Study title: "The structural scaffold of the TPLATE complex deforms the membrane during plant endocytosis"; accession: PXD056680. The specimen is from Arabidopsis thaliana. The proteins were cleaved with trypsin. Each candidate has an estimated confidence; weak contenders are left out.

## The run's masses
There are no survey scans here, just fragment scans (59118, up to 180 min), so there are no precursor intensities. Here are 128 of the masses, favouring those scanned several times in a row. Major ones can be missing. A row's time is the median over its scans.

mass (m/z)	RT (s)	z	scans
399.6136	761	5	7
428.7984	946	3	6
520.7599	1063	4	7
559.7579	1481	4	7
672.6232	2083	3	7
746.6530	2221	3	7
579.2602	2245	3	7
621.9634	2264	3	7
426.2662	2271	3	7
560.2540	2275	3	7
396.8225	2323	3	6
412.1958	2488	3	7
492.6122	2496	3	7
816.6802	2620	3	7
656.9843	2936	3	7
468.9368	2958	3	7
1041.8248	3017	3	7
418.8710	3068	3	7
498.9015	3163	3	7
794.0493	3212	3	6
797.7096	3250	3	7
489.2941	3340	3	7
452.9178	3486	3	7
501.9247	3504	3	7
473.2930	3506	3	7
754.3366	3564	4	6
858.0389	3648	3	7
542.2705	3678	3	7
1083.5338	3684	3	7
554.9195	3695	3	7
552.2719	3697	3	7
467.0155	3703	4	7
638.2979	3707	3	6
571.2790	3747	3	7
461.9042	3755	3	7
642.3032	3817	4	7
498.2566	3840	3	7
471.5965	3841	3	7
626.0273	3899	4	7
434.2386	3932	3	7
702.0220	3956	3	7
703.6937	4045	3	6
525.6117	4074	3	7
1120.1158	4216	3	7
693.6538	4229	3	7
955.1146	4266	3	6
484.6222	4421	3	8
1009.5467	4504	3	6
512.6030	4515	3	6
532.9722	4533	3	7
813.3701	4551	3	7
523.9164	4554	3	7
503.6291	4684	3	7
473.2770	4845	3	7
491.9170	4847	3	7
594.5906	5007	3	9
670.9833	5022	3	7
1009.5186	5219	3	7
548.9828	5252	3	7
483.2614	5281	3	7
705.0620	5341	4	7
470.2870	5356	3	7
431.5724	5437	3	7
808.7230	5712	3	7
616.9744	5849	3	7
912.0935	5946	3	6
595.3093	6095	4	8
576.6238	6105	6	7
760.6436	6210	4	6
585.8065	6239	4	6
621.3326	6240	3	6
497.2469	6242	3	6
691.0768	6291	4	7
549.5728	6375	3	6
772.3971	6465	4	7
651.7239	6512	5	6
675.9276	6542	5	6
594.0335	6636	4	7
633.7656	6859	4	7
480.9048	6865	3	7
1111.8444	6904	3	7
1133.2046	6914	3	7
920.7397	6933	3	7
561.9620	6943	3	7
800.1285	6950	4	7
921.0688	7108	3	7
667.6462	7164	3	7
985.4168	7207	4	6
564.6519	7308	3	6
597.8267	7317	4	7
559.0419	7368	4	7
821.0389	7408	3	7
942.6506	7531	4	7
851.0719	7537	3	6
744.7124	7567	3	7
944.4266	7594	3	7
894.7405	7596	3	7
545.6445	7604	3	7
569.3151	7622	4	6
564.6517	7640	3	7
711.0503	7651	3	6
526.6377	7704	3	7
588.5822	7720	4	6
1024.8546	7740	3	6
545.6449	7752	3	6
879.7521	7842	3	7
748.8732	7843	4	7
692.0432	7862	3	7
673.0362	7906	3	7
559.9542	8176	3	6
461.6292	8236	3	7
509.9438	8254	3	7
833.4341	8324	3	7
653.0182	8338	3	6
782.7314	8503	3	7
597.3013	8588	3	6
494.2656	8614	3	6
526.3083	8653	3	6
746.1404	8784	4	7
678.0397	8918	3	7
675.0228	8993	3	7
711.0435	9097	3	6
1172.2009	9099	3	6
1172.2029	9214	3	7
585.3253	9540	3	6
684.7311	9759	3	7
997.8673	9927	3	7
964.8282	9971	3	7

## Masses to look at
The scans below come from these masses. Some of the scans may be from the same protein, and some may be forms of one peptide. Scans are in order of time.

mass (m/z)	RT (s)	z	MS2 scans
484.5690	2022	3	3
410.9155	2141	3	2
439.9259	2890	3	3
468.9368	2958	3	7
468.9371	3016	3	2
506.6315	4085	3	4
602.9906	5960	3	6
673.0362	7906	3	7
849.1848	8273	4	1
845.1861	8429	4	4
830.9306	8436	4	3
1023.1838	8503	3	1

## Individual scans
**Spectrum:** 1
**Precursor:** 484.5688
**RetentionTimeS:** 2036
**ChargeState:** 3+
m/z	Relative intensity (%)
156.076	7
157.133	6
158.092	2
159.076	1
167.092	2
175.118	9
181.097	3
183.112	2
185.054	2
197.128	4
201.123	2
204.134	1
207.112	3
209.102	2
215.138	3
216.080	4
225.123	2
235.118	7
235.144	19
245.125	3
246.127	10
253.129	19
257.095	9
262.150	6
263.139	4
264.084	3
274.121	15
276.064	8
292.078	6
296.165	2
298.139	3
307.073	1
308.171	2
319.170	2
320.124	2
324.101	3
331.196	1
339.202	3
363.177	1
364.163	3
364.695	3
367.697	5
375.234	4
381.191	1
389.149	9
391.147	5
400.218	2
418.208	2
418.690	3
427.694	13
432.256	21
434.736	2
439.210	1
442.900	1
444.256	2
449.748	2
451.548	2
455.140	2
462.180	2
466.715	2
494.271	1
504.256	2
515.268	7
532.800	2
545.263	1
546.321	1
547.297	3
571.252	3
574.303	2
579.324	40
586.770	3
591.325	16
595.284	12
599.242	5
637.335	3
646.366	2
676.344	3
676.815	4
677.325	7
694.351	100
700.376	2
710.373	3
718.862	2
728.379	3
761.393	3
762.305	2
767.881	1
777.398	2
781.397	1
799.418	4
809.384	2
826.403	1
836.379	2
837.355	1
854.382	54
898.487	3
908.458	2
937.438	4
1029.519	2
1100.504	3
Interpretation: VYC(+57.02)MVAHPLQPH, probability 99%
Ion assignments: 156.076: y1, 253.129: y2, 381.191: y3, 494.271: y4, 591.325: y5, 296.165: y5^2+, 728.379: y6, 364.695: y6^2+, 799.418: y7, 400.218: y7^2+, 898.487: y8, 449.748: y8^2+, 1029.519: y9, 515.268: y9^2+, 595.284: y10^2+, 676.815: y11^2+, 451.548: y11^3+, 263.139: b2, 235.118: y2-H2O, 363.177: y3-H2O, 364.163: y3-NH3, 574.303: y5-NH3, 586.770: y10-NH3^2+, 245.125: b2-H2O, 235.144: a2, 308.171: internal VAH, 339.202: internal PLQ, 391.147: internal C(+57.02)MV, 439.210: internal MVAH, 455.140: internal YC(+57.02)M, 462.180: internal C(+57.02)MVA

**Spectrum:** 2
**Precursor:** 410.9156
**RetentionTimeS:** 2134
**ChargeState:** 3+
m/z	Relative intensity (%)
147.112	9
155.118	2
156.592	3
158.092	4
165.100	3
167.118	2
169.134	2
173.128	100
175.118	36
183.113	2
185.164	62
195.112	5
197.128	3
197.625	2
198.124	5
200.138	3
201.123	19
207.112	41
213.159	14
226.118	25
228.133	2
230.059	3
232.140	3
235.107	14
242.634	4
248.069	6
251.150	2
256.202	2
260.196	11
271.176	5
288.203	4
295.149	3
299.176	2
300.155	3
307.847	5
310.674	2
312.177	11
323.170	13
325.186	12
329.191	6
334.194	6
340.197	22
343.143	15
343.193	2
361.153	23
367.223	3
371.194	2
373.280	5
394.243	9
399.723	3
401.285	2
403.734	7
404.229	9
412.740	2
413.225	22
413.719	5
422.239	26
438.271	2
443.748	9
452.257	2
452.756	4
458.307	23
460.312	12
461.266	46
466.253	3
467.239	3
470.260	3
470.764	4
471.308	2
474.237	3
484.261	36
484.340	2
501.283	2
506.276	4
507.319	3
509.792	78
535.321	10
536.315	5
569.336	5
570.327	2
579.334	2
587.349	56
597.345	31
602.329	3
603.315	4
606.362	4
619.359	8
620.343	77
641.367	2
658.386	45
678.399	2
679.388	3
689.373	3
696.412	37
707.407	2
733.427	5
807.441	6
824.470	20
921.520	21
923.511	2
Interpretation: LVPPQVLATHR, probability 99%
Ion assignments: 175.118: y1, 312.177: y2, 156.592: y2^2+, 413.225: y3, 484.261: y4, 242.634: y4^2+, 597.345: y5, 299.176: y5^2+, 696.412: y6, 824.470: y7, 412.740: y7^2+, 921.520: y8, 461.266: y8^2+, 307.847: y8^3+, 509.792: y9^2+, 213.159: b2, 535.321: b5, 158.092: y1-NH3, 295.149: y2-NH3, 466.253: y4-H2O, 467.239: y4-NH3, 579.334: y5-H2O, 678.399: y6-H2O, 679.388: y6-NH3, 340.197: y6-NH3^2+, 807.441: y7-NH3, 403.734: y7-H2O^2+, 404.229: y7-NH3^2+, 452.257: y8-H2O^2+, 452.756: y8-NH3^2+, 501.283: y9-NH3^2+, 185.164: a2, 167.118: internal PP-CO, 169.134: internal VP-CO, 195.112: internal PP, 197.128: internal VP, 198.124: internal PQ-CO, 200.138: internal QV-CO, 226.118: internal PQ, 228.133: internal QV, 323.170: internal PPQ, 325.186: internal PQV, 422.239: internal VPPQ, 438.271: internal PQVL, 606.362: internal PPQVLA

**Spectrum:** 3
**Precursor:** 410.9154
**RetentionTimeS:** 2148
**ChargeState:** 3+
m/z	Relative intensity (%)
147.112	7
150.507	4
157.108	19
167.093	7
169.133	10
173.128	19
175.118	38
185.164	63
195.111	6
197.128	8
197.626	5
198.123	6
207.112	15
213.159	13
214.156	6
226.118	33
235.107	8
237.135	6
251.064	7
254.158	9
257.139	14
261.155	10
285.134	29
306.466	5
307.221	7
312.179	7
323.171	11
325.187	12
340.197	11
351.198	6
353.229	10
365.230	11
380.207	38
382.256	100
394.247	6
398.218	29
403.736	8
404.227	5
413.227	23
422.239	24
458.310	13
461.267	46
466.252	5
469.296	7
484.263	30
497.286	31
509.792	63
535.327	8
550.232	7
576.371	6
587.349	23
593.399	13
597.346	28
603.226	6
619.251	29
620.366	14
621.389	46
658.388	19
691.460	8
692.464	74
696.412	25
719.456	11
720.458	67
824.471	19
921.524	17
The same precursor as scan 2 and at about the same time. The peaks in common include that scan's y3, y4, y5, y6, y7, y8, y8^2+ and y9^2+.
Interpretation: LVPPQVLATHR, probability 99%
Ion assignments: 175.118: y1, 312.179: y2, 413.227: y3, 207.112: y3^2+, 484.263: y4, 597.346: y5, 696.412: y6, 824.471: y7, 921.524: y8, 461.267: y8^2+, 509.792: y9^2+, 213.159: b2, 535.327: b5, 157.108: y1-H2O, 466.252: y4-H2O, 340.197: y6-NH3^2+, 403.736: y7-H2O^2+, 404.227: y7-NH3^2+, 185.164: a2, 323.171: internal PPQ, 325.187: internal PQV, 422.239: internal VPPQ

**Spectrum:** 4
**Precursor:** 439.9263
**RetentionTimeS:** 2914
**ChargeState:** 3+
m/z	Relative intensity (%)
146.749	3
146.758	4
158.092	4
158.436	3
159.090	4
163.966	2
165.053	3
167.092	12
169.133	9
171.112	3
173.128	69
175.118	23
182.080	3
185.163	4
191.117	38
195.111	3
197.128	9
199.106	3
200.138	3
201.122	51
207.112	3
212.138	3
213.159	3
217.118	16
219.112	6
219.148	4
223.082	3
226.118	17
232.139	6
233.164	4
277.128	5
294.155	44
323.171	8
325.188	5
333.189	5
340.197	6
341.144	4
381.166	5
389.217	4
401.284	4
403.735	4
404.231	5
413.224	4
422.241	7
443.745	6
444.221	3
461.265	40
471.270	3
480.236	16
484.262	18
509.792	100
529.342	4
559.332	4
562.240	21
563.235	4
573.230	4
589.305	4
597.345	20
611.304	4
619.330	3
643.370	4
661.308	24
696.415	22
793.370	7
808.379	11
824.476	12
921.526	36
Compared with scan 2, the neutral mass is about 87.03 Da heavier. Recurring here: scan 2's y3, y4, y5, y6, y7, y8, y8^2+ and y9^2+.
Interpretation: SLVPPQVLATHR, probability 99%
Ion assignments: 175.118: y1, 413.224: y3, 484.262: y4, 597.345: y5, 696.415: y6, 824.476: y7, 921.526: y8, 461.265: y8^2+, 509.792: y9^2+, 559.332: y10^2+, 201.122: b2, 158.092: y1-NH3, 340.197: y6-NH3^2+, 403.735: y7-H2O^2+, 404.231: y7-NH3^2+, 173.128: a2, 169.133: internal VP-CO, 185.163: internal LV-CO, 195.111: internal PP, 197.128: internal VP, 213.159: internal LV, 226.118: internal PQ, 323.171: internal PPQ, 325.188: internal PQV, 422.241: internal VPPQ

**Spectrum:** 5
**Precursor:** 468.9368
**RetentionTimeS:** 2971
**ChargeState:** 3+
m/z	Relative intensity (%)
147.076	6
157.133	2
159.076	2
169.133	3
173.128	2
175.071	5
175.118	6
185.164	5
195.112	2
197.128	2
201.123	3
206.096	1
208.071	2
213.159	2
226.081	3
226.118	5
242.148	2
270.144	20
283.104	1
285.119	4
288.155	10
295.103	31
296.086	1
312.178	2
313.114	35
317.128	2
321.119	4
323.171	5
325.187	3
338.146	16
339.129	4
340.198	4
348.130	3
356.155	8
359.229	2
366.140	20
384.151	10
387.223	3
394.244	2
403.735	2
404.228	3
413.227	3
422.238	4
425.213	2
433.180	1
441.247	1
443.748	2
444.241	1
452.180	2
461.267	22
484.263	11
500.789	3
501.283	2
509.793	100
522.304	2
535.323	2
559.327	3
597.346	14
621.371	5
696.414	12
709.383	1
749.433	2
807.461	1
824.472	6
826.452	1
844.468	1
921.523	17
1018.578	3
Relative to scan 4, the neutral mass is about 87.03 Da heavier. The peaks in common include scan 4's y3, y4, y5, y6, y7, y8^2+, y9^2+ and y10^2+. Shifted by that mass: that scan's b2 to 288.155 (b3 here).
Interpretation: SSLVPPQVLATHR, probability 99%
Ion assignments: 175.118: y1, 312.178: y2, 413.227: y3, 484.263: y4, 597.346: y5, 696.414: y6, 824.472: y7, 461.267: y8^2+, 1018.578: y9, 509.793: y9^2+, 559.327: y10^2+, 175.071: b2, 288.155: b3, 387.223: b4, 709.383: b7, 340.198: y6-NH3^2+, 403.735: y7-H2O^2+, 404.228: y7-NH3^2+, 500.789: y9-H2O^2+, 501.283: y9-NH3^2+, 270.144: b3-H2O, 147.076: a2, 359.229: a4, 169.133: internal VP-CO, 173.128: internal SL-CO, 185.164: internal LV-CO, 195.112: internal PP, 197.128: internal VP, 201.123: internal SL, 213.159: internal LV, 226.118: internal PQ, 323.171: internal PPQ, 325.187: internal PQV, 422.238: internal VPPQ, 535.323: internal PPQVL

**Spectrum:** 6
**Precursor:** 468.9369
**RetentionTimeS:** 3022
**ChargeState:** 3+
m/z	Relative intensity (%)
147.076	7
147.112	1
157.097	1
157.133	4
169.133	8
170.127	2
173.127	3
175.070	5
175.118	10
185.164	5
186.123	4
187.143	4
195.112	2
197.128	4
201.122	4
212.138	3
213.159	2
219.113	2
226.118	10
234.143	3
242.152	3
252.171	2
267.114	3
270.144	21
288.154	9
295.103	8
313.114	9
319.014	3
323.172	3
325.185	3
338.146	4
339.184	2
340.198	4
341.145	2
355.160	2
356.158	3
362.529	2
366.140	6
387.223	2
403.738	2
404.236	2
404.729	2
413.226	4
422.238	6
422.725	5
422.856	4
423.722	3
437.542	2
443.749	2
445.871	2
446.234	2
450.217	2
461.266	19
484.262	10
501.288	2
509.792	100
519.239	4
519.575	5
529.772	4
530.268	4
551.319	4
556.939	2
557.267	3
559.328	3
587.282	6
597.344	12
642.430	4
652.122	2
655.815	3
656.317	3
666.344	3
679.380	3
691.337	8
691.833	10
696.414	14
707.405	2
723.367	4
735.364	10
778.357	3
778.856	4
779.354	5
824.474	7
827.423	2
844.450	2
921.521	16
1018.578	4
Same precursor as scan 5. Shared peaks include that scan's y4, y5, y6, y7, y8^2+, y9, y9^2+ and y10^2+.
Interpretation: SSLVPPQVLATHR, probability 99%
Ion assignments: 175.118: y1, 413.226: y3, 484.262: y4, 597.344: y5, 696.414: y6, 824.474: y7, 921.521: y8, 461.266: y8^2+, 1018.578: y9, 509.792: y9^2+, 559.328: y10^2+, 175.070: b2, 288.154: b3, 387.223: b4, 679.380: y6-NH3, 340.198: y6-NH3^2+, 403.738: y7-H2O^2+, 270.144: b3-H2O, 147.076: a2, 169.133: internal VP-CO, 173.127: internal SL-CO, 185.164: internal LV-CO, 195.112: internal PP, 197.128: internal VP, 201.122: internal SL, 213.159: internal LV, 226.118: internal PQ, 323.172: internal PPQ, 325.185: internal PQV, 422.238: internal VPPQ

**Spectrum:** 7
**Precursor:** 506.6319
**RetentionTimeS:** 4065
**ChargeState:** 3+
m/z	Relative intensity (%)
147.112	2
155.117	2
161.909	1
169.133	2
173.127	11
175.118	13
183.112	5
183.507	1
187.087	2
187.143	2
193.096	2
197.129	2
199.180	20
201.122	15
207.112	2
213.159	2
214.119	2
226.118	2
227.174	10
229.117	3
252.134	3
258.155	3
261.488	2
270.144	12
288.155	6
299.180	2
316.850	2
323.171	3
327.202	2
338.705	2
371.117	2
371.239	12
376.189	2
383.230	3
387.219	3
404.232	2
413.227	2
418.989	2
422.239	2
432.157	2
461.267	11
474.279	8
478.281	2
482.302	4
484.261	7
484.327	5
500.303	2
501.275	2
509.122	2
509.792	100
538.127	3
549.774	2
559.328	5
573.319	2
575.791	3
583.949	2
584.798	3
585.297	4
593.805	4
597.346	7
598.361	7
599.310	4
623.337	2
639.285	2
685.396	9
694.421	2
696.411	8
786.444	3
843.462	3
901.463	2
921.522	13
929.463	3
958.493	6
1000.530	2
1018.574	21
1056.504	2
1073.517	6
Relative to scan 6, the neutral mass is about 113.09 Da heavier. The peaks in common include that scan's y3, y4, y5, y6, y8^2+, y9, y9^2+ and y10^2+. Moved by the same mass: scan 6's b2 to 288.155 (b3 here), b4 to 500.303 (b5 here).
Interpretation: LSSLVPPQVLATHR, probability 99%
Ion assignments: 175.118: y1, 413.227: y3, 207.112: y3^2+, 484.261: y4, 597.346: y5, 299.180: y5^2+, 696.411: y6, 461.267: y8^2+, 1018.574: y9, 509.792: y9^2+, 559.328: y10^2+, 201.122: b2, 288.155: b3, 500.303: b5, 694.421: b7, 921.522: b9, 404.232: y7-NH3^2+, 501.275: y9-NH3^2+, 183.112: b2-H2O, 270.144: b3-H2O, 383.230: b4-H2O, 482.302: b5-H2O, 173.127: a2, 169.133: internal VP-CO, 197.129: internal VP, 213.159: internal LV, 226.118: internal PQ, 323.171: internal PPQ, 422.239: internal VPPQ

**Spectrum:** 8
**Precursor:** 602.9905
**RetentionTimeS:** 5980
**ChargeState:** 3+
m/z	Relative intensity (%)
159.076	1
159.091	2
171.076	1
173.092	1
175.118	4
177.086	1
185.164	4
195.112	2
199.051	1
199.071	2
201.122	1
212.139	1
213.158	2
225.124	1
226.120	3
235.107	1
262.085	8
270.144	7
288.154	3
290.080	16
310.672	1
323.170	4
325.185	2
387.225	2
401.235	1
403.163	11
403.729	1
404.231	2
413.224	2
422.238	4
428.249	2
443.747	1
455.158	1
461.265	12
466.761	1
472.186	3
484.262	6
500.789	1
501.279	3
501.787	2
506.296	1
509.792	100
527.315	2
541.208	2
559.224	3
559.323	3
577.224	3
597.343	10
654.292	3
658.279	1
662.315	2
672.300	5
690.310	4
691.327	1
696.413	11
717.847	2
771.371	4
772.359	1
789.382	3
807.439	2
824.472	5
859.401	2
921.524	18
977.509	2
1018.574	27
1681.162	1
Against scan 7, the neutral mass is about 289.08 Da heavier. Shared peaks include that scan's y3, y4, y5, y6, y8^2+, y9, y9^2+ and y10^2+. Moved by the same mass: scan 7's b3 to 577.224 (b5 here), b5 to 789.382 (b7 here).
Interpretation: C(+57.02)ELSSLVPPQVLATHR, probability 99%
Ion assignments: 175.118: y1, 413.224: y3, 484.262: y4, 597.343: y5, 696.413: y6, 824.472: y7, 921.524: y8, 461.265: y8^2+, 1018.574: y9, 509.792: y9^2+, 559.323: y10^2+, 290.080: b2, 403.163: b3, 577.224: b5, 690.310: b6, 789.382: b7, 807.439: y7-NH3, 403.729: y7-H2O^2+, 500.789: y9-H2O^2+, 501.279: y9-NH3^2+, 472.186: b4-H2O, 672.300: b6-H2O, 771.371: b7-H2O, 262.085: a2, 662.315: a6, 173.092: internal AT, 185.164: internal LV-CO, 195.112: internal PP, 201.122: internal LS, 213.158: internal LV, 226.120: internal PQ, 270.144: internal LSS-H2O, 288.154: internal LSS, 323.170: internal PPQ, 325.185: internal PQV, 387.225: internal SSLV, 401.235: internal LSSL, 422.238: internal VPPQ

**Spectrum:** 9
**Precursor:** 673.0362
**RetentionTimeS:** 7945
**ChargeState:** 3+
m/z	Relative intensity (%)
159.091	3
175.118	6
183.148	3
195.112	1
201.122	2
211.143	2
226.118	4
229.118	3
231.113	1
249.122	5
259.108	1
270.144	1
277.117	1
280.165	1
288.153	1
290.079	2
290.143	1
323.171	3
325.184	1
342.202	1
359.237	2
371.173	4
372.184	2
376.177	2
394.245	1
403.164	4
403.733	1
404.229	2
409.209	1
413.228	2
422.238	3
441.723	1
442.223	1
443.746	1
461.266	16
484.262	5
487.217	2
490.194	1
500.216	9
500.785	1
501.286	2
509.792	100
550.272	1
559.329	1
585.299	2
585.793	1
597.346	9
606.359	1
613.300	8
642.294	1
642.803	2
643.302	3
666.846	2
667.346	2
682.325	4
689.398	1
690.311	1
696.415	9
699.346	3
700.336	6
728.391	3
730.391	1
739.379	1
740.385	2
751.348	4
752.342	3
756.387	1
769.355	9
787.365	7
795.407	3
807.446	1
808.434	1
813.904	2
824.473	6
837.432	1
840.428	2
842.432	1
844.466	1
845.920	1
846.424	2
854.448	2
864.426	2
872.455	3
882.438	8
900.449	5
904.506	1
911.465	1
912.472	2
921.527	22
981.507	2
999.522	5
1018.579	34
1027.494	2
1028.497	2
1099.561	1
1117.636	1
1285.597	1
Against scan 8, this peptide measures about 210.14 Da heavier. The peaks in common include scan 8's y5, y6, y7, y8, y8^2+, y9, y9^2+ and y10^2+. Shifted by that mass: scan 8's b2 to 500.216 (b4 here), b3 to 613.300 (b5 here), b5 to 787.365 (b7 here), b6 to 900.449 (b8 here), b7 to 999.522 (b9 here).
Interpretation: PLC(+57.02)ELSSLVPPQVLATHR, probability 99%
Ion assignments: 175.118: y1, 413.228: y3, 484.262: y4, 597.346: y5, 696.415: y6, 824.473: y7, 921.527: y8, 461.266: y8^2+, 1018.579: y9, 509.792: y9^2+, 559.329: y10^2+, 211.143: b2, 371.173: b3, 500.216: b4, 613.300: b5, 700.336: b6, 787.365: b7, 900.449: b8, 999.522: b9, 807.446: y7-NH3, 403.733: y7-H2O^2+, 404.229: y7-NH3^2+, 904.506: y8-NH3, 500.785: y9-H2O^2+, 682.325: b6-H2O, 769.355: b7-H2O, 882.438: b8-H2O, 981.507: b9-H2O, 183.148: a2, 872.455: a8, 195.112: internal PP, 201.122: internal LS, 226.118: internal PQ, 270.144: internal LSS-H2O, 288.153: internal LSS, 290.079: internal C(+57.02)E, 323.171: internal PPQ, 325.184: internal PQV, 403.164: internal LC(+57.02)E, 422.238: internal VPPQ, 490.194: internal C(+57.02)ELS, 606.359: internal PPQVLA

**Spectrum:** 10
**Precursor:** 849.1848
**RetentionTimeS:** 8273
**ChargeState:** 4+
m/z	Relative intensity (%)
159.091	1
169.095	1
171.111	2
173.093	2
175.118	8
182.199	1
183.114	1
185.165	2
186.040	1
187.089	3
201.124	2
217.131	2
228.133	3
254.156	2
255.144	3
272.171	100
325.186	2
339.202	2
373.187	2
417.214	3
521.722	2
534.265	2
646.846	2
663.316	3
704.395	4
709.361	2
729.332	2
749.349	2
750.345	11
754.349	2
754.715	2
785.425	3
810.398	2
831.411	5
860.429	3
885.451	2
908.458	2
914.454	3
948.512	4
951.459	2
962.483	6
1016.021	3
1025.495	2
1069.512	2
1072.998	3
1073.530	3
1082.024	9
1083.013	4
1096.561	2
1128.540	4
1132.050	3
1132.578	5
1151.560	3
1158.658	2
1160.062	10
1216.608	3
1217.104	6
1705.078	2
Interpretation: (+57.02)-VYC(+57.02)M(+15.99)VAHPLQPHLVATGTNVGIIVSEFDPR, probability 15% / VYC(+57.02)M(+15.99)VAH(+57.02)PLQPHLVATGTNVGIIVSEFDPR, probability 10% / VYC(+57.02)M(+15.99)VAHPLQPH(+57.02)LVATGTNVGIIVSEFDPR, probability 10%
These differ only in where the modification sits.
Ion assignments (top candidate): 175.118: y1, 272.171: y2, 534.265: y4, 663.316: y5, 750.345: y6, 962.483: y8, 1132.578: y10, 810.398: b13^2+, 1082.024: b19^2+, 754.715: b20^3+, 1160.062: b21^2+, 1216.608: b22^2+, 255.144: y2-NH3, 831.411: y7-H2O, 1073.530: b19-NH3^2+, 1151.560: b21-NH3^2+, 171.111: internal VA, 173.093: internal AT, 339.202: internal PLQ, 1217.104: b22^2+ iso1

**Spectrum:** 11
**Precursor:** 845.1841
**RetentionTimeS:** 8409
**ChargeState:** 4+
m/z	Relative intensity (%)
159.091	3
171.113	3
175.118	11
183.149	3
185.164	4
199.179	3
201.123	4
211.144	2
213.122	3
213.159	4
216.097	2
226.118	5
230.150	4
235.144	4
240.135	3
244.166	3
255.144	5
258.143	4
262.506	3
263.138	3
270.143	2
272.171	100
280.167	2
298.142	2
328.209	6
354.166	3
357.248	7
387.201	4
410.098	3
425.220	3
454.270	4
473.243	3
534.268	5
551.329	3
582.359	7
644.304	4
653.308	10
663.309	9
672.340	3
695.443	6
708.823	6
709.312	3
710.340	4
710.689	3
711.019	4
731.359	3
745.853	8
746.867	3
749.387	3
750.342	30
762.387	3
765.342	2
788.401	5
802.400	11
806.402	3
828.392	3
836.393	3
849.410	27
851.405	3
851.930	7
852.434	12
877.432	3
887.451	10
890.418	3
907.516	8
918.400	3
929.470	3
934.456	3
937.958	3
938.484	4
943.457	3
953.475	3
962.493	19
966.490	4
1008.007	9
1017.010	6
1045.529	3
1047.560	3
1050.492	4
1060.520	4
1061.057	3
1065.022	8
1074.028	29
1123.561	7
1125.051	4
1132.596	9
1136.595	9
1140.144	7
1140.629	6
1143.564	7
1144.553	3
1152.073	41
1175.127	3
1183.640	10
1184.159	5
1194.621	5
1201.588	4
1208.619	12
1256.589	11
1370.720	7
Interpretation: VYC(+57.02)MVAH(+57.02)PLQPHLVATGTNVGIIVSEFDPR, probability 60% / VYC(+57.02)M(+57.02)VAHPLQPHLVATGTNVGIIVSEFDPR, probability 10%
These differ only in where the modification sits.
Ion assignments (top candidate): 175.118: y1, 272.171: y2, 387.201: y3, 534.268: y4, 663.309: y5, 750.342: y6, 849.410: y7, 962.493: y8, 1132.596: y10, 263.138: b2, 918.400: b7, 1256.589: b10, 745.853: b12^2+, 802.400: b13^2+, 851.930: b14^2+, 887.451: b15^2+, 966.490: b17^2+, 1017.010: b18^2+, 1074.028: b19^2+, 1123.561: b20^2+, 749.387: b20^3+, 1152.073: b21^2+, 1208.619: b22^2+, 255.144: y2-NH3, 473.243: y8-NH3^2+, 929.470: b16-NH3^2+, 1008.007: b18-H2O^2+, 1065.022: b19-H2O^2+, 1143.564: b21-NH3^2+, 235.144: a2, 171.113: internal VA, 183.149: internal PL-CO, 185.164: internal LV-CO, 211.144: internal PL, 213.159: internal LV, 216.097: internal TN, 226.118: internal QP, 852.434: b14^2+ iso1

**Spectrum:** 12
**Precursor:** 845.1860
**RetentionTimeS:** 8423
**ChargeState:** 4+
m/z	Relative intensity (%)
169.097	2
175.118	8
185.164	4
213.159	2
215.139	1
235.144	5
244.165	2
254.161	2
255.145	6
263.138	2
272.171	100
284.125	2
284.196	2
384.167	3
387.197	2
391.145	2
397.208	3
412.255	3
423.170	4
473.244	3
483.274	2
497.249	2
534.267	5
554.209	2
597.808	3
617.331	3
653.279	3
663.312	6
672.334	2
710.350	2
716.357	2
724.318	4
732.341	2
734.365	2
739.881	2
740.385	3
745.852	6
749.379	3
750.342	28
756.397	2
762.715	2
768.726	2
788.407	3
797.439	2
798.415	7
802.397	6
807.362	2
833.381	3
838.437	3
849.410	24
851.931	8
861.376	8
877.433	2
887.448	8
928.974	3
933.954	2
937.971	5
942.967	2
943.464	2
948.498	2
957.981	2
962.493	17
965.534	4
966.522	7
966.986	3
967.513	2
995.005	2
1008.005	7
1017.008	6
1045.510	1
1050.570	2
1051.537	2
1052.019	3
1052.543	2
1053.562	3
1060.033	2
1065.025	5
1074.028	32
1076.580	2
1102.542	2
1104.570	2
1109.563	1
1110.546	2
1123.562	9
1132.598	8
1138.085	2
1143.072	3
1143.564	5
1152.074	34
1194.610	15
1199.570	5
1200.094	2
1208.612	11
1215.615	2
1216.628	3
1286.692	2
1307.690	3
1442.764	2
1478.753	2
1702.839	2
Interpretation: VYC(+57.02)MVAHPLQPH(+57.02)LVATGTNVGIIVSEFDPR, probability 70%
Ion assignments: 175.118: y1, 272.171: y2, 387.197: y3, 534.267: y4, 663.312: y5, 750.342: y6, 849.410: y7, 962.493: y8, 1132.598: y10, 838.437: y16^2+, 263.138: b2, 423.170: b3, 554.209: b4, 653.279: b5, 724.318: b6, 861.376: b7, 1199.570: b10, 745.852: b12^2+, 802.397: b13^2+, 851.931: b14^2+, 887.448: b15^2+, 937.971: b16^2+, 1017.008: b18^2+, 1074.028: b19^2+, 716.357: b19^3+, 1123.562: b20^2+, 749.379: b20^3+, 1152.074: b21^2+, 1208.612: b22^2+, 254.161: y2-H2O, 255.145: y2-NH3, 928.974: b16-H2O^2+, 1008.005: b18-H2O^2+, 1065.025: b19-H2O^2+, 1143.072: b21-H2O^2+, 1143.564: b21-NH3^2+, 1200.094: b22-NH3^2+, 235.144: a2, 833.381: a7, 185.164: internal LV-CO, 213.159: internal LV, 284.196: internal LVA, 391.145: internal C(+57.02)MV

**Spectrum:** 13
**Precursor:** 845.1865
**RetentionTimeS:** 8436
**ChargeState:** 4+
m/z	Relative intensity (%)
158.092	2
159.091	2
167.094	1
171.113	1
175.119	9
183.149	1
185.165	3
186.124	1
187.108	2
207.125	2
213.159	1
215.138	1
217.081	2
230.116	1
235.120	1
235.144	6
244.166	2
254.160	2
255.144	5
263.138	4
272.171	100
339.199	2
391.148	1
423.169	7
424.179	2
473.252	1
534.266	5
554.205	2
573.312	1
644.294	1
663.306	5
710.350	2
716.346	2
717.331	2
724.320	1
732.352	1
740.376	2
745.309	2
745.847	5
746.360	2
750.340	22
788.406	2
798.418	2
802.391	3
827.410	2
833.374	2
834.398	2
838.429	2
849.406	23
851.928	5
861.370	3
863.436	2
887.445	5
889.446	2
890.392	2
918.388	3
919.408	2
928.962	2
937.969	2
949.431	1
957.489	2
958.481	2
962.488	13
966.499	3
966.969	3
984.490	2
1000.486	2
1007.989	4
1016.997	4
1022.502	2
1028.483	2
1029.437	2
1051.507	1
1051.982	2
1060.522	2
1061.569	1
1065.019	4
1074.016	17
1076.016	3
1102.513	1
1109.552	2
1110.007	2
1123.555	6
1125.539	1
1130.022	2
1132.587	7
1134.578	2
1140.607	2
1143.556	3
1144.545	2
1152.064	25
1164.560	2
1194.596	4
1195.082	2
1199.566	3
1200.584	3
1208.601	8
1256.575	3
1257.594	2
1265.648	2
Interpretation: VYC(+57.02)MVAH(+57.02)PLQPHLVATGTNVGIIVSEFDPR, probability 35% / VYC(+57.02)MVAHPLQPH(+57.02)LVATGTNVGIIVSEFDPR, probability 35%
These differ only in where the modification sits.
Ion assignments (top candidate): 175.119: y1, 272.171: y2, 534.266: y4, 663.306: y5, 750.340: y6, 849.406: y7, 962.488: y8, 1132.587: y10, 838.429: y16^2+, 1061.569: y20^2+, 263.138: b2, 423.169: b3, 554.205: b4, 724.320: b6, 918.388: b7, 1256.575: b10, 745.847: b12^2+, 802.391: b13^2+, 851.928: b14^2+, 887.445: b15^2+, 937.969: b16^2+, 966.499: b17^2+, 1016.997: b18^2+, 1074.016: b19^2+, 716.346: b19^3+, 1123.555: b20^2+, 1152.064: b21^2+, 1208.601: b22^2+, 158.092: y1-NH3, 254.160: y2-H2O, 255.144: y2-NH3, 928.962: b16-H2O^2+, 957.489: b17-H2O^2+, 1007.989: b18-H2O^2+, 1065.019: b19-H2O^2+, 1143.556: b21-NH3^2+, 235.144: a2, 890.392: a7, 171.113: internal VA, 185.165: internal LV-CO, 187.108: internal VS, 213.159: internal LV, 217.081: internal SE, 339.199: internal PLQ, 391.148: internal C(+57.02)MV, 573.312: internal PLQPH

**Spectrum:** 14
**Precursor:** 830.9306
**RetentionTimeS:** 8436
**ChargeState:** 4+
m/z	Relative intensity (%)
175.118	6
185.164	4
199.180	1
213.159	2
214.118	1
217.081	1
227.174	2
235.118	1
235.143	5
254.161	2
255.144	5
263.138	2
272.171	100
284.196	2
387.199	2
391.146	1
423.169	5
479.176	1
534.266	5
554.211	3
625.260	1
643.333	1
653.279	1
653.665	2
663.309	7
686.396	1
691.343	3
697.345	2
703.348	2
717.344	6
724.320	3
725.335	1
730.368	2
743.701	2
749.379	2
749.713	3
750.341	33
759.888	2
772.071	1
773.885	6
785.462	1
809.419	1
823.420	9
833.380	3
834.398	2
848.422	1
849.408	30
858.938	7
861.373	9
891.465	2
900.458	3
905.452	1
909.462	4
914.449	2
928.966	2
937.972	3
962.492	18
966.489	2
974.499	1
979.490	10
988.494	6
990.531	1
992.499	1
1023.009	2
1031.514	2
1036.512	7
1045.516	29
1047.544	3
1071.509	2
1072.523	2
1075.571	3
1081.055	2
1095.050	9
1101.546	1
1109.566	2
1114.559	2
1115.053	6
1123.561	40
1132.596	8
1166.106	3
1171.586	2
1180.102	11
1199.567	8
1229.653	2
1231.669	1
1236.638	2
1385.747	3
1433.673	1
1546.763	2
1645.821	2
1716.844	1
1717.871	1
Interpretation: VYC(+57.02)MVAHPLQPHLVATGTNVGIIVSEFDPR, probability 99%
Ion assignments: 175.118: y1, 272.171: y2, 387.199: y3, 534.266: y4, 663.309: y5, 750.341: y6, 849.408: y7, 962.492: y8, 1075.571: y9, 1132.596: y10, 1231.669: y11, 263.138: b2, 423.169: b3, 554.211: b4, 653.279: b5, 724.320: b6, 861.373: b7, 1071.509: b9, 1199.567: b10, 1433.673: b12, 717.344: b12^2+, 1546.763: b13, 773.885: b13^2+, 1645.821: b14, 823.420: b14^2+, 858.938: b15^2+, 909.462: b16^2+, 937.972: b17^2+, 988.494: b18^2+, 1045.516: b19^2+, 697.345: b19^3+, 1095.050: b20^2+, 730.368: b20^3+, 1123.561: b21^2+, 749.379: b21^3+, 1180.102: b22^2+, 1236.638: b23^2+, 254.161: y2-H2O, 255.144: y2-NH3, 900.458: b16-H2O^2+, 928.966: b17-H2O^2+, 979.490: b18-H2O^2+, 1036.512: b19-H2O^2+, 1114.559: b21-H2O^2+, 1115.053: b21-NH3^2+, 1171.586: b22-NH3^2+, 235.143: a2, 833.380: a7, 185.164: internal LV-CO, 199.180: internal II-CO, 213.159: internal LV, 214.118: internal NV, 217.081: internal SE, 227.174: internal II, 235.118: internal HP, 284.196: internal LVA, 391.146: internal C(+57.02)MV, 479.176: internal SEFD, 686.396: internal PLQPHL, 749.713: b21^3+ iso1

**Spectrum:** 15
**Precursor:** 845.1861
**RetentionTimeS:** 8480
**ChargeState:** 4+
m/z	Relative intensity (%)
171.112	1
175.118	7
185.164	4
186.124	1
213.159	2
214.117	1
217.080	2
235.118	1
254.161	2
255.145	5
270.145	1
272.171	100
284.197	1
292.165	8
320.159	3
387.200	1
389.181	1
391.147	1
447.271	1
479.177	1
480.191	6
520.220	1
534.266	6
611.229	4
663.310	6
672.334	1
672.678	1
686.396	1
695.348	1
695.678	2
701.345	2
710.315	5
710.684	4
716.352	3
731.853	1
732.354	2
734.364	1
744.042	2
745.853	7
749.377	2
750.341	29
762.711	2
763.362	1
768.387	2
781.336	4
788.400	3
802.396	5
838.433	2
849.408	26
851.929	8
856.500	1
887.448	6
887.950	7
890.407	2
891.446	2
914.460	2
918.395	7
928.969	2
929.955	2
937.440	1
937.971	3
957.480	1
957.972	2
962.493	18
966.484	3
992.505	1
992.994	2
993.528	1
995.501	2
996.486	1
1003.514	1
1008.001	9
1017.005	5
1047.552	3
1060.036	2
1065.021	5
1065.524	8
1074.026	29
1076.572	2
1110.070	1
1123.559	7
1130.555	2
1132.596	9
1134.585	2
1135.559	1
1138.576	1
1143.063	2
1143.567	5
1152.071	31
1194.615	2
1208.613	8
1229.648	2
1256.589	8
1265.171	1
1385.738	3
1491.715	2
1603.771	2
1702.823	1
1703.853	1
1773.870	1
Relative to scan 14, this peptide measures about 57.02 Da heavier. Recurring here: scan 14's y2, y3, y4, y5, y6, y7, y8 and y10. Shifted by that mass: that scan's b2 to 320.159, b3 to 480.191, b4 to 611.229, b6 to 781.336, b7 to 918.395.
Interpretation: (+57.02)-VYC(+57.02)MVAHPLQPHLVATGTNVGIIVSEFDPR, probability 60%
Ion assignments: 175.118: y1, 272.171: y2, 387.200: y3, 534.266: y4, 663.310: y5, 750.341: y6, 849.408: y7, 962.493: y8, 1132.596: y10, 838.433: y16^2+, 320.159: b2, 480.191: b3, 611.229: b4, 781.336: b6, 918.395: b7, 1256.589: b10, 745.853: b12^2+, 1603.771: b13, 802.396: b13^2+, 851.929: b14^2+, 887.448: b15^2+, 937.971: b16^2+, 966.484: b17^2+, 1017.005: b18^2+, 1074.026: b19^2+, 716.352: b19^3+, 1123.559: b20^2+, 749.377: b20^3+, 1152.071: b21^2+, 768.387: b21^3+, 1208.613: b22^2+, 254.161: y2-H2O, 255.145: y2-NH3, 928.969: b16-H2O^2+, 957.480: b17-H2O^2+, 957.972: b17-NH3^2+, 1008.001: b18-H2O^2+, 1065.021: b19-H2O^2+, 1065.524: b19-NH3^2+, 1143.063: b21-H2O^2+, 1143.567: b21-NH3^2+, 292.165: a2, 171.112: internal VA, 185.164: internal LV-CO, 186.124: internal NV-CO, 213.159: internal LV, 214.117: internal NV, 217.080: internal SE, 235.118: internal HP, 284.197: internal LVA, 391.147: internal C(+57.02)MV, 447.271: internal PHLV, 479.177: internal SEFD, 686.396: internal PLQPHL, 887.950: b15^2+ iso1

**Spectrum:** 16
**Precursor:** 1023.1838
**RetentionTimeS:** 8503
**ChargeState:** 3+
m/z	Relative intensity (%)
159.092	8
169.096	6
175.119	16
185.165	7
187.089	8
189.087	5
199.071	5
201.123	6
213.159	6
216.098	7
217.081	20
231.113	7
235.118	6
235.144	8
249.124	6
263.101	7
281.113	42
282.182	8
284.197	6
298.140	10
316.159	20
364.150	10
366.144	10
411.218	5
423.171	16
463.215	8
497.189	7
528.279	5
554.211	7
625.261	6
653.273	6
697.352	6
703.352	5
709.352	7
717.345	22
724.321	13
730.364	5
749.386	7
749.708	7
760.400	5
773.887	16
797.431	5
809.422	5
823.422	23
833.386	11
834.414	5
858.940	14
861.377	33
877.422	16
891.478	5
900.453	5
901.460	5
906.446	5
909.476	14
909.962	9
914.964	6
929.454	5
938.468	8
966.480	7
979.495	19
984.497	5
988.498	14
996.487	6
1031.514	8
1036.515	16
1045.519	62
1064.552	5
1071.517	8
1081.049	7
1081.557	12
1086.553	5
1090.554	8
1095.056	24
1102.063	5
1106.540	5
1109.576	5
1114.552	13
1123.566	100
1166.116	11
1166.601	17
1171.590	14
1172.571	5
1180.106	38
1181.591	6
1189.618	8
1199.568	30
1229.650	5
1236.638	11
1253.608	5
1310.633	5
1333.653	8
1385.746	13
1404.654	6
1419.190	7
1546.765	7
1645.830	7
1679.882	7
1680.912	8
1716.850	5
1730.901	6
Compared with scan 14, this peptide measures about 253.16 Da lighter. Recurring here: that scan's b14^2+, b15^2+, b18^2+, b19^2+, b20^2+, b21^2+, b22^2+ and b23^2+. Shifted by that mass: that scan's y6 to 497.189 (y4 here).
Interpretation: VYC(+57.02)MVAHPLQPHLVATGTNVGIIVSEFD, probability 99%
Ion assignments: 281.113: y2, 497.189: y4, 423.171: b3, 554.211: b4, 653.273: b5, 724.321: b6, 861.377: b7, 1071.517: b9, 1199.568: b10, 717.345: b12^2+, 1546.765: b13, 773.887: b13^2+, 1645.830: b14, 823.422: b14^2+, 858.940: b15^2+, 988.498: b18^2+, 1045.519: b19^2+, 1095.056: b20^2+, 1123.566: b21^2+, 1180.106: b22^2+, 1236.638: b23^2+, 263.101: y2-H2O, 1333.653: y13-H2O, 900.453: b16-H2O^2+, 929.454: b17-NH3^2+, 979.495: b18-H2O^2+, 1036.515: b19-H2O^2+, 1086.553: b20-NH3^2+, 1114.552: b21-H2O^2+, 1171.590: b22-NH3^2+, 235.144: a2, 833.386: a7, 185.165: internal LV-CO, 189.087: internal SE-CO, 199.071: internal SE-H2O, 213.159: internal LV, 216.098: internal TN, 217.081: internal SE, 235.118: internal HP, 284.197: internal LVA, 364.150: internal SEF

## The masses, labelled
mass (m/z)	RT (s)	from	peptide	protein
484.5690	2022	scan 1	VYC(+57.02)MVAHPLQPH	TWD40-2
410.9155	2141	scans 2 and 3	LVPPQVLATHR	TWD40-2
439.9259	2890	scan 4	SLVPPQVLATHR	TWD40-2
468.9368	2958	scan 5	SSLVPPQVLATHR	TWD40-2
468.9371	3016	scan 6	SSLVPPQVLATHR	TWD40-2
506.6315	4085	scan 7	LSSLVPPQVLATHR	TWD40-2
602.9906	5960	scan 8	C(+57.02)ELSSLVPPQVLATHR	TWD40-2
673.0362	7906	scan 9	PLC(+57.02)ELSSLVPPQVLATHR	TWD40-2
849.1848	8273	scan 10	(+57.02)-VYC(+57.02)M(+15.99)VAHPLQPHLVATGTNVGIIVSEFDPR (only a guess)	TWD40-2, if the peptide is right
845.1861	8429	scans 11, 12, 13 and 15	VYC(+57.02)MVAHPLQPH(+57.02)LVATGTNVGIIVSEFDPR (uncertain)	TWD40-2, if the peptide is right
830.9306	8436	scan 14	VYC(+57.02)MVAHPLQPHLVATGTNVGIIVSEFDPR	TWD40-2
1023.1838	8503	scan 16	VYC(+57.02)MVAHPLQPHLVATGTNVGIIVSEFD	TWD40-2

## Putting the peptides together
- Scans 1, 2, 3, 4, 5, 6, 7, 8, 9, 14 and 16: 9 peptides of Transducin/WD40 repeat-like superfamily protein (TWD40-2, F4KIH8). These scans cover residues 351-368 and 372-401 of its 1377 residues. Scans 10, 11, 12, 13 and 15 may belong here too.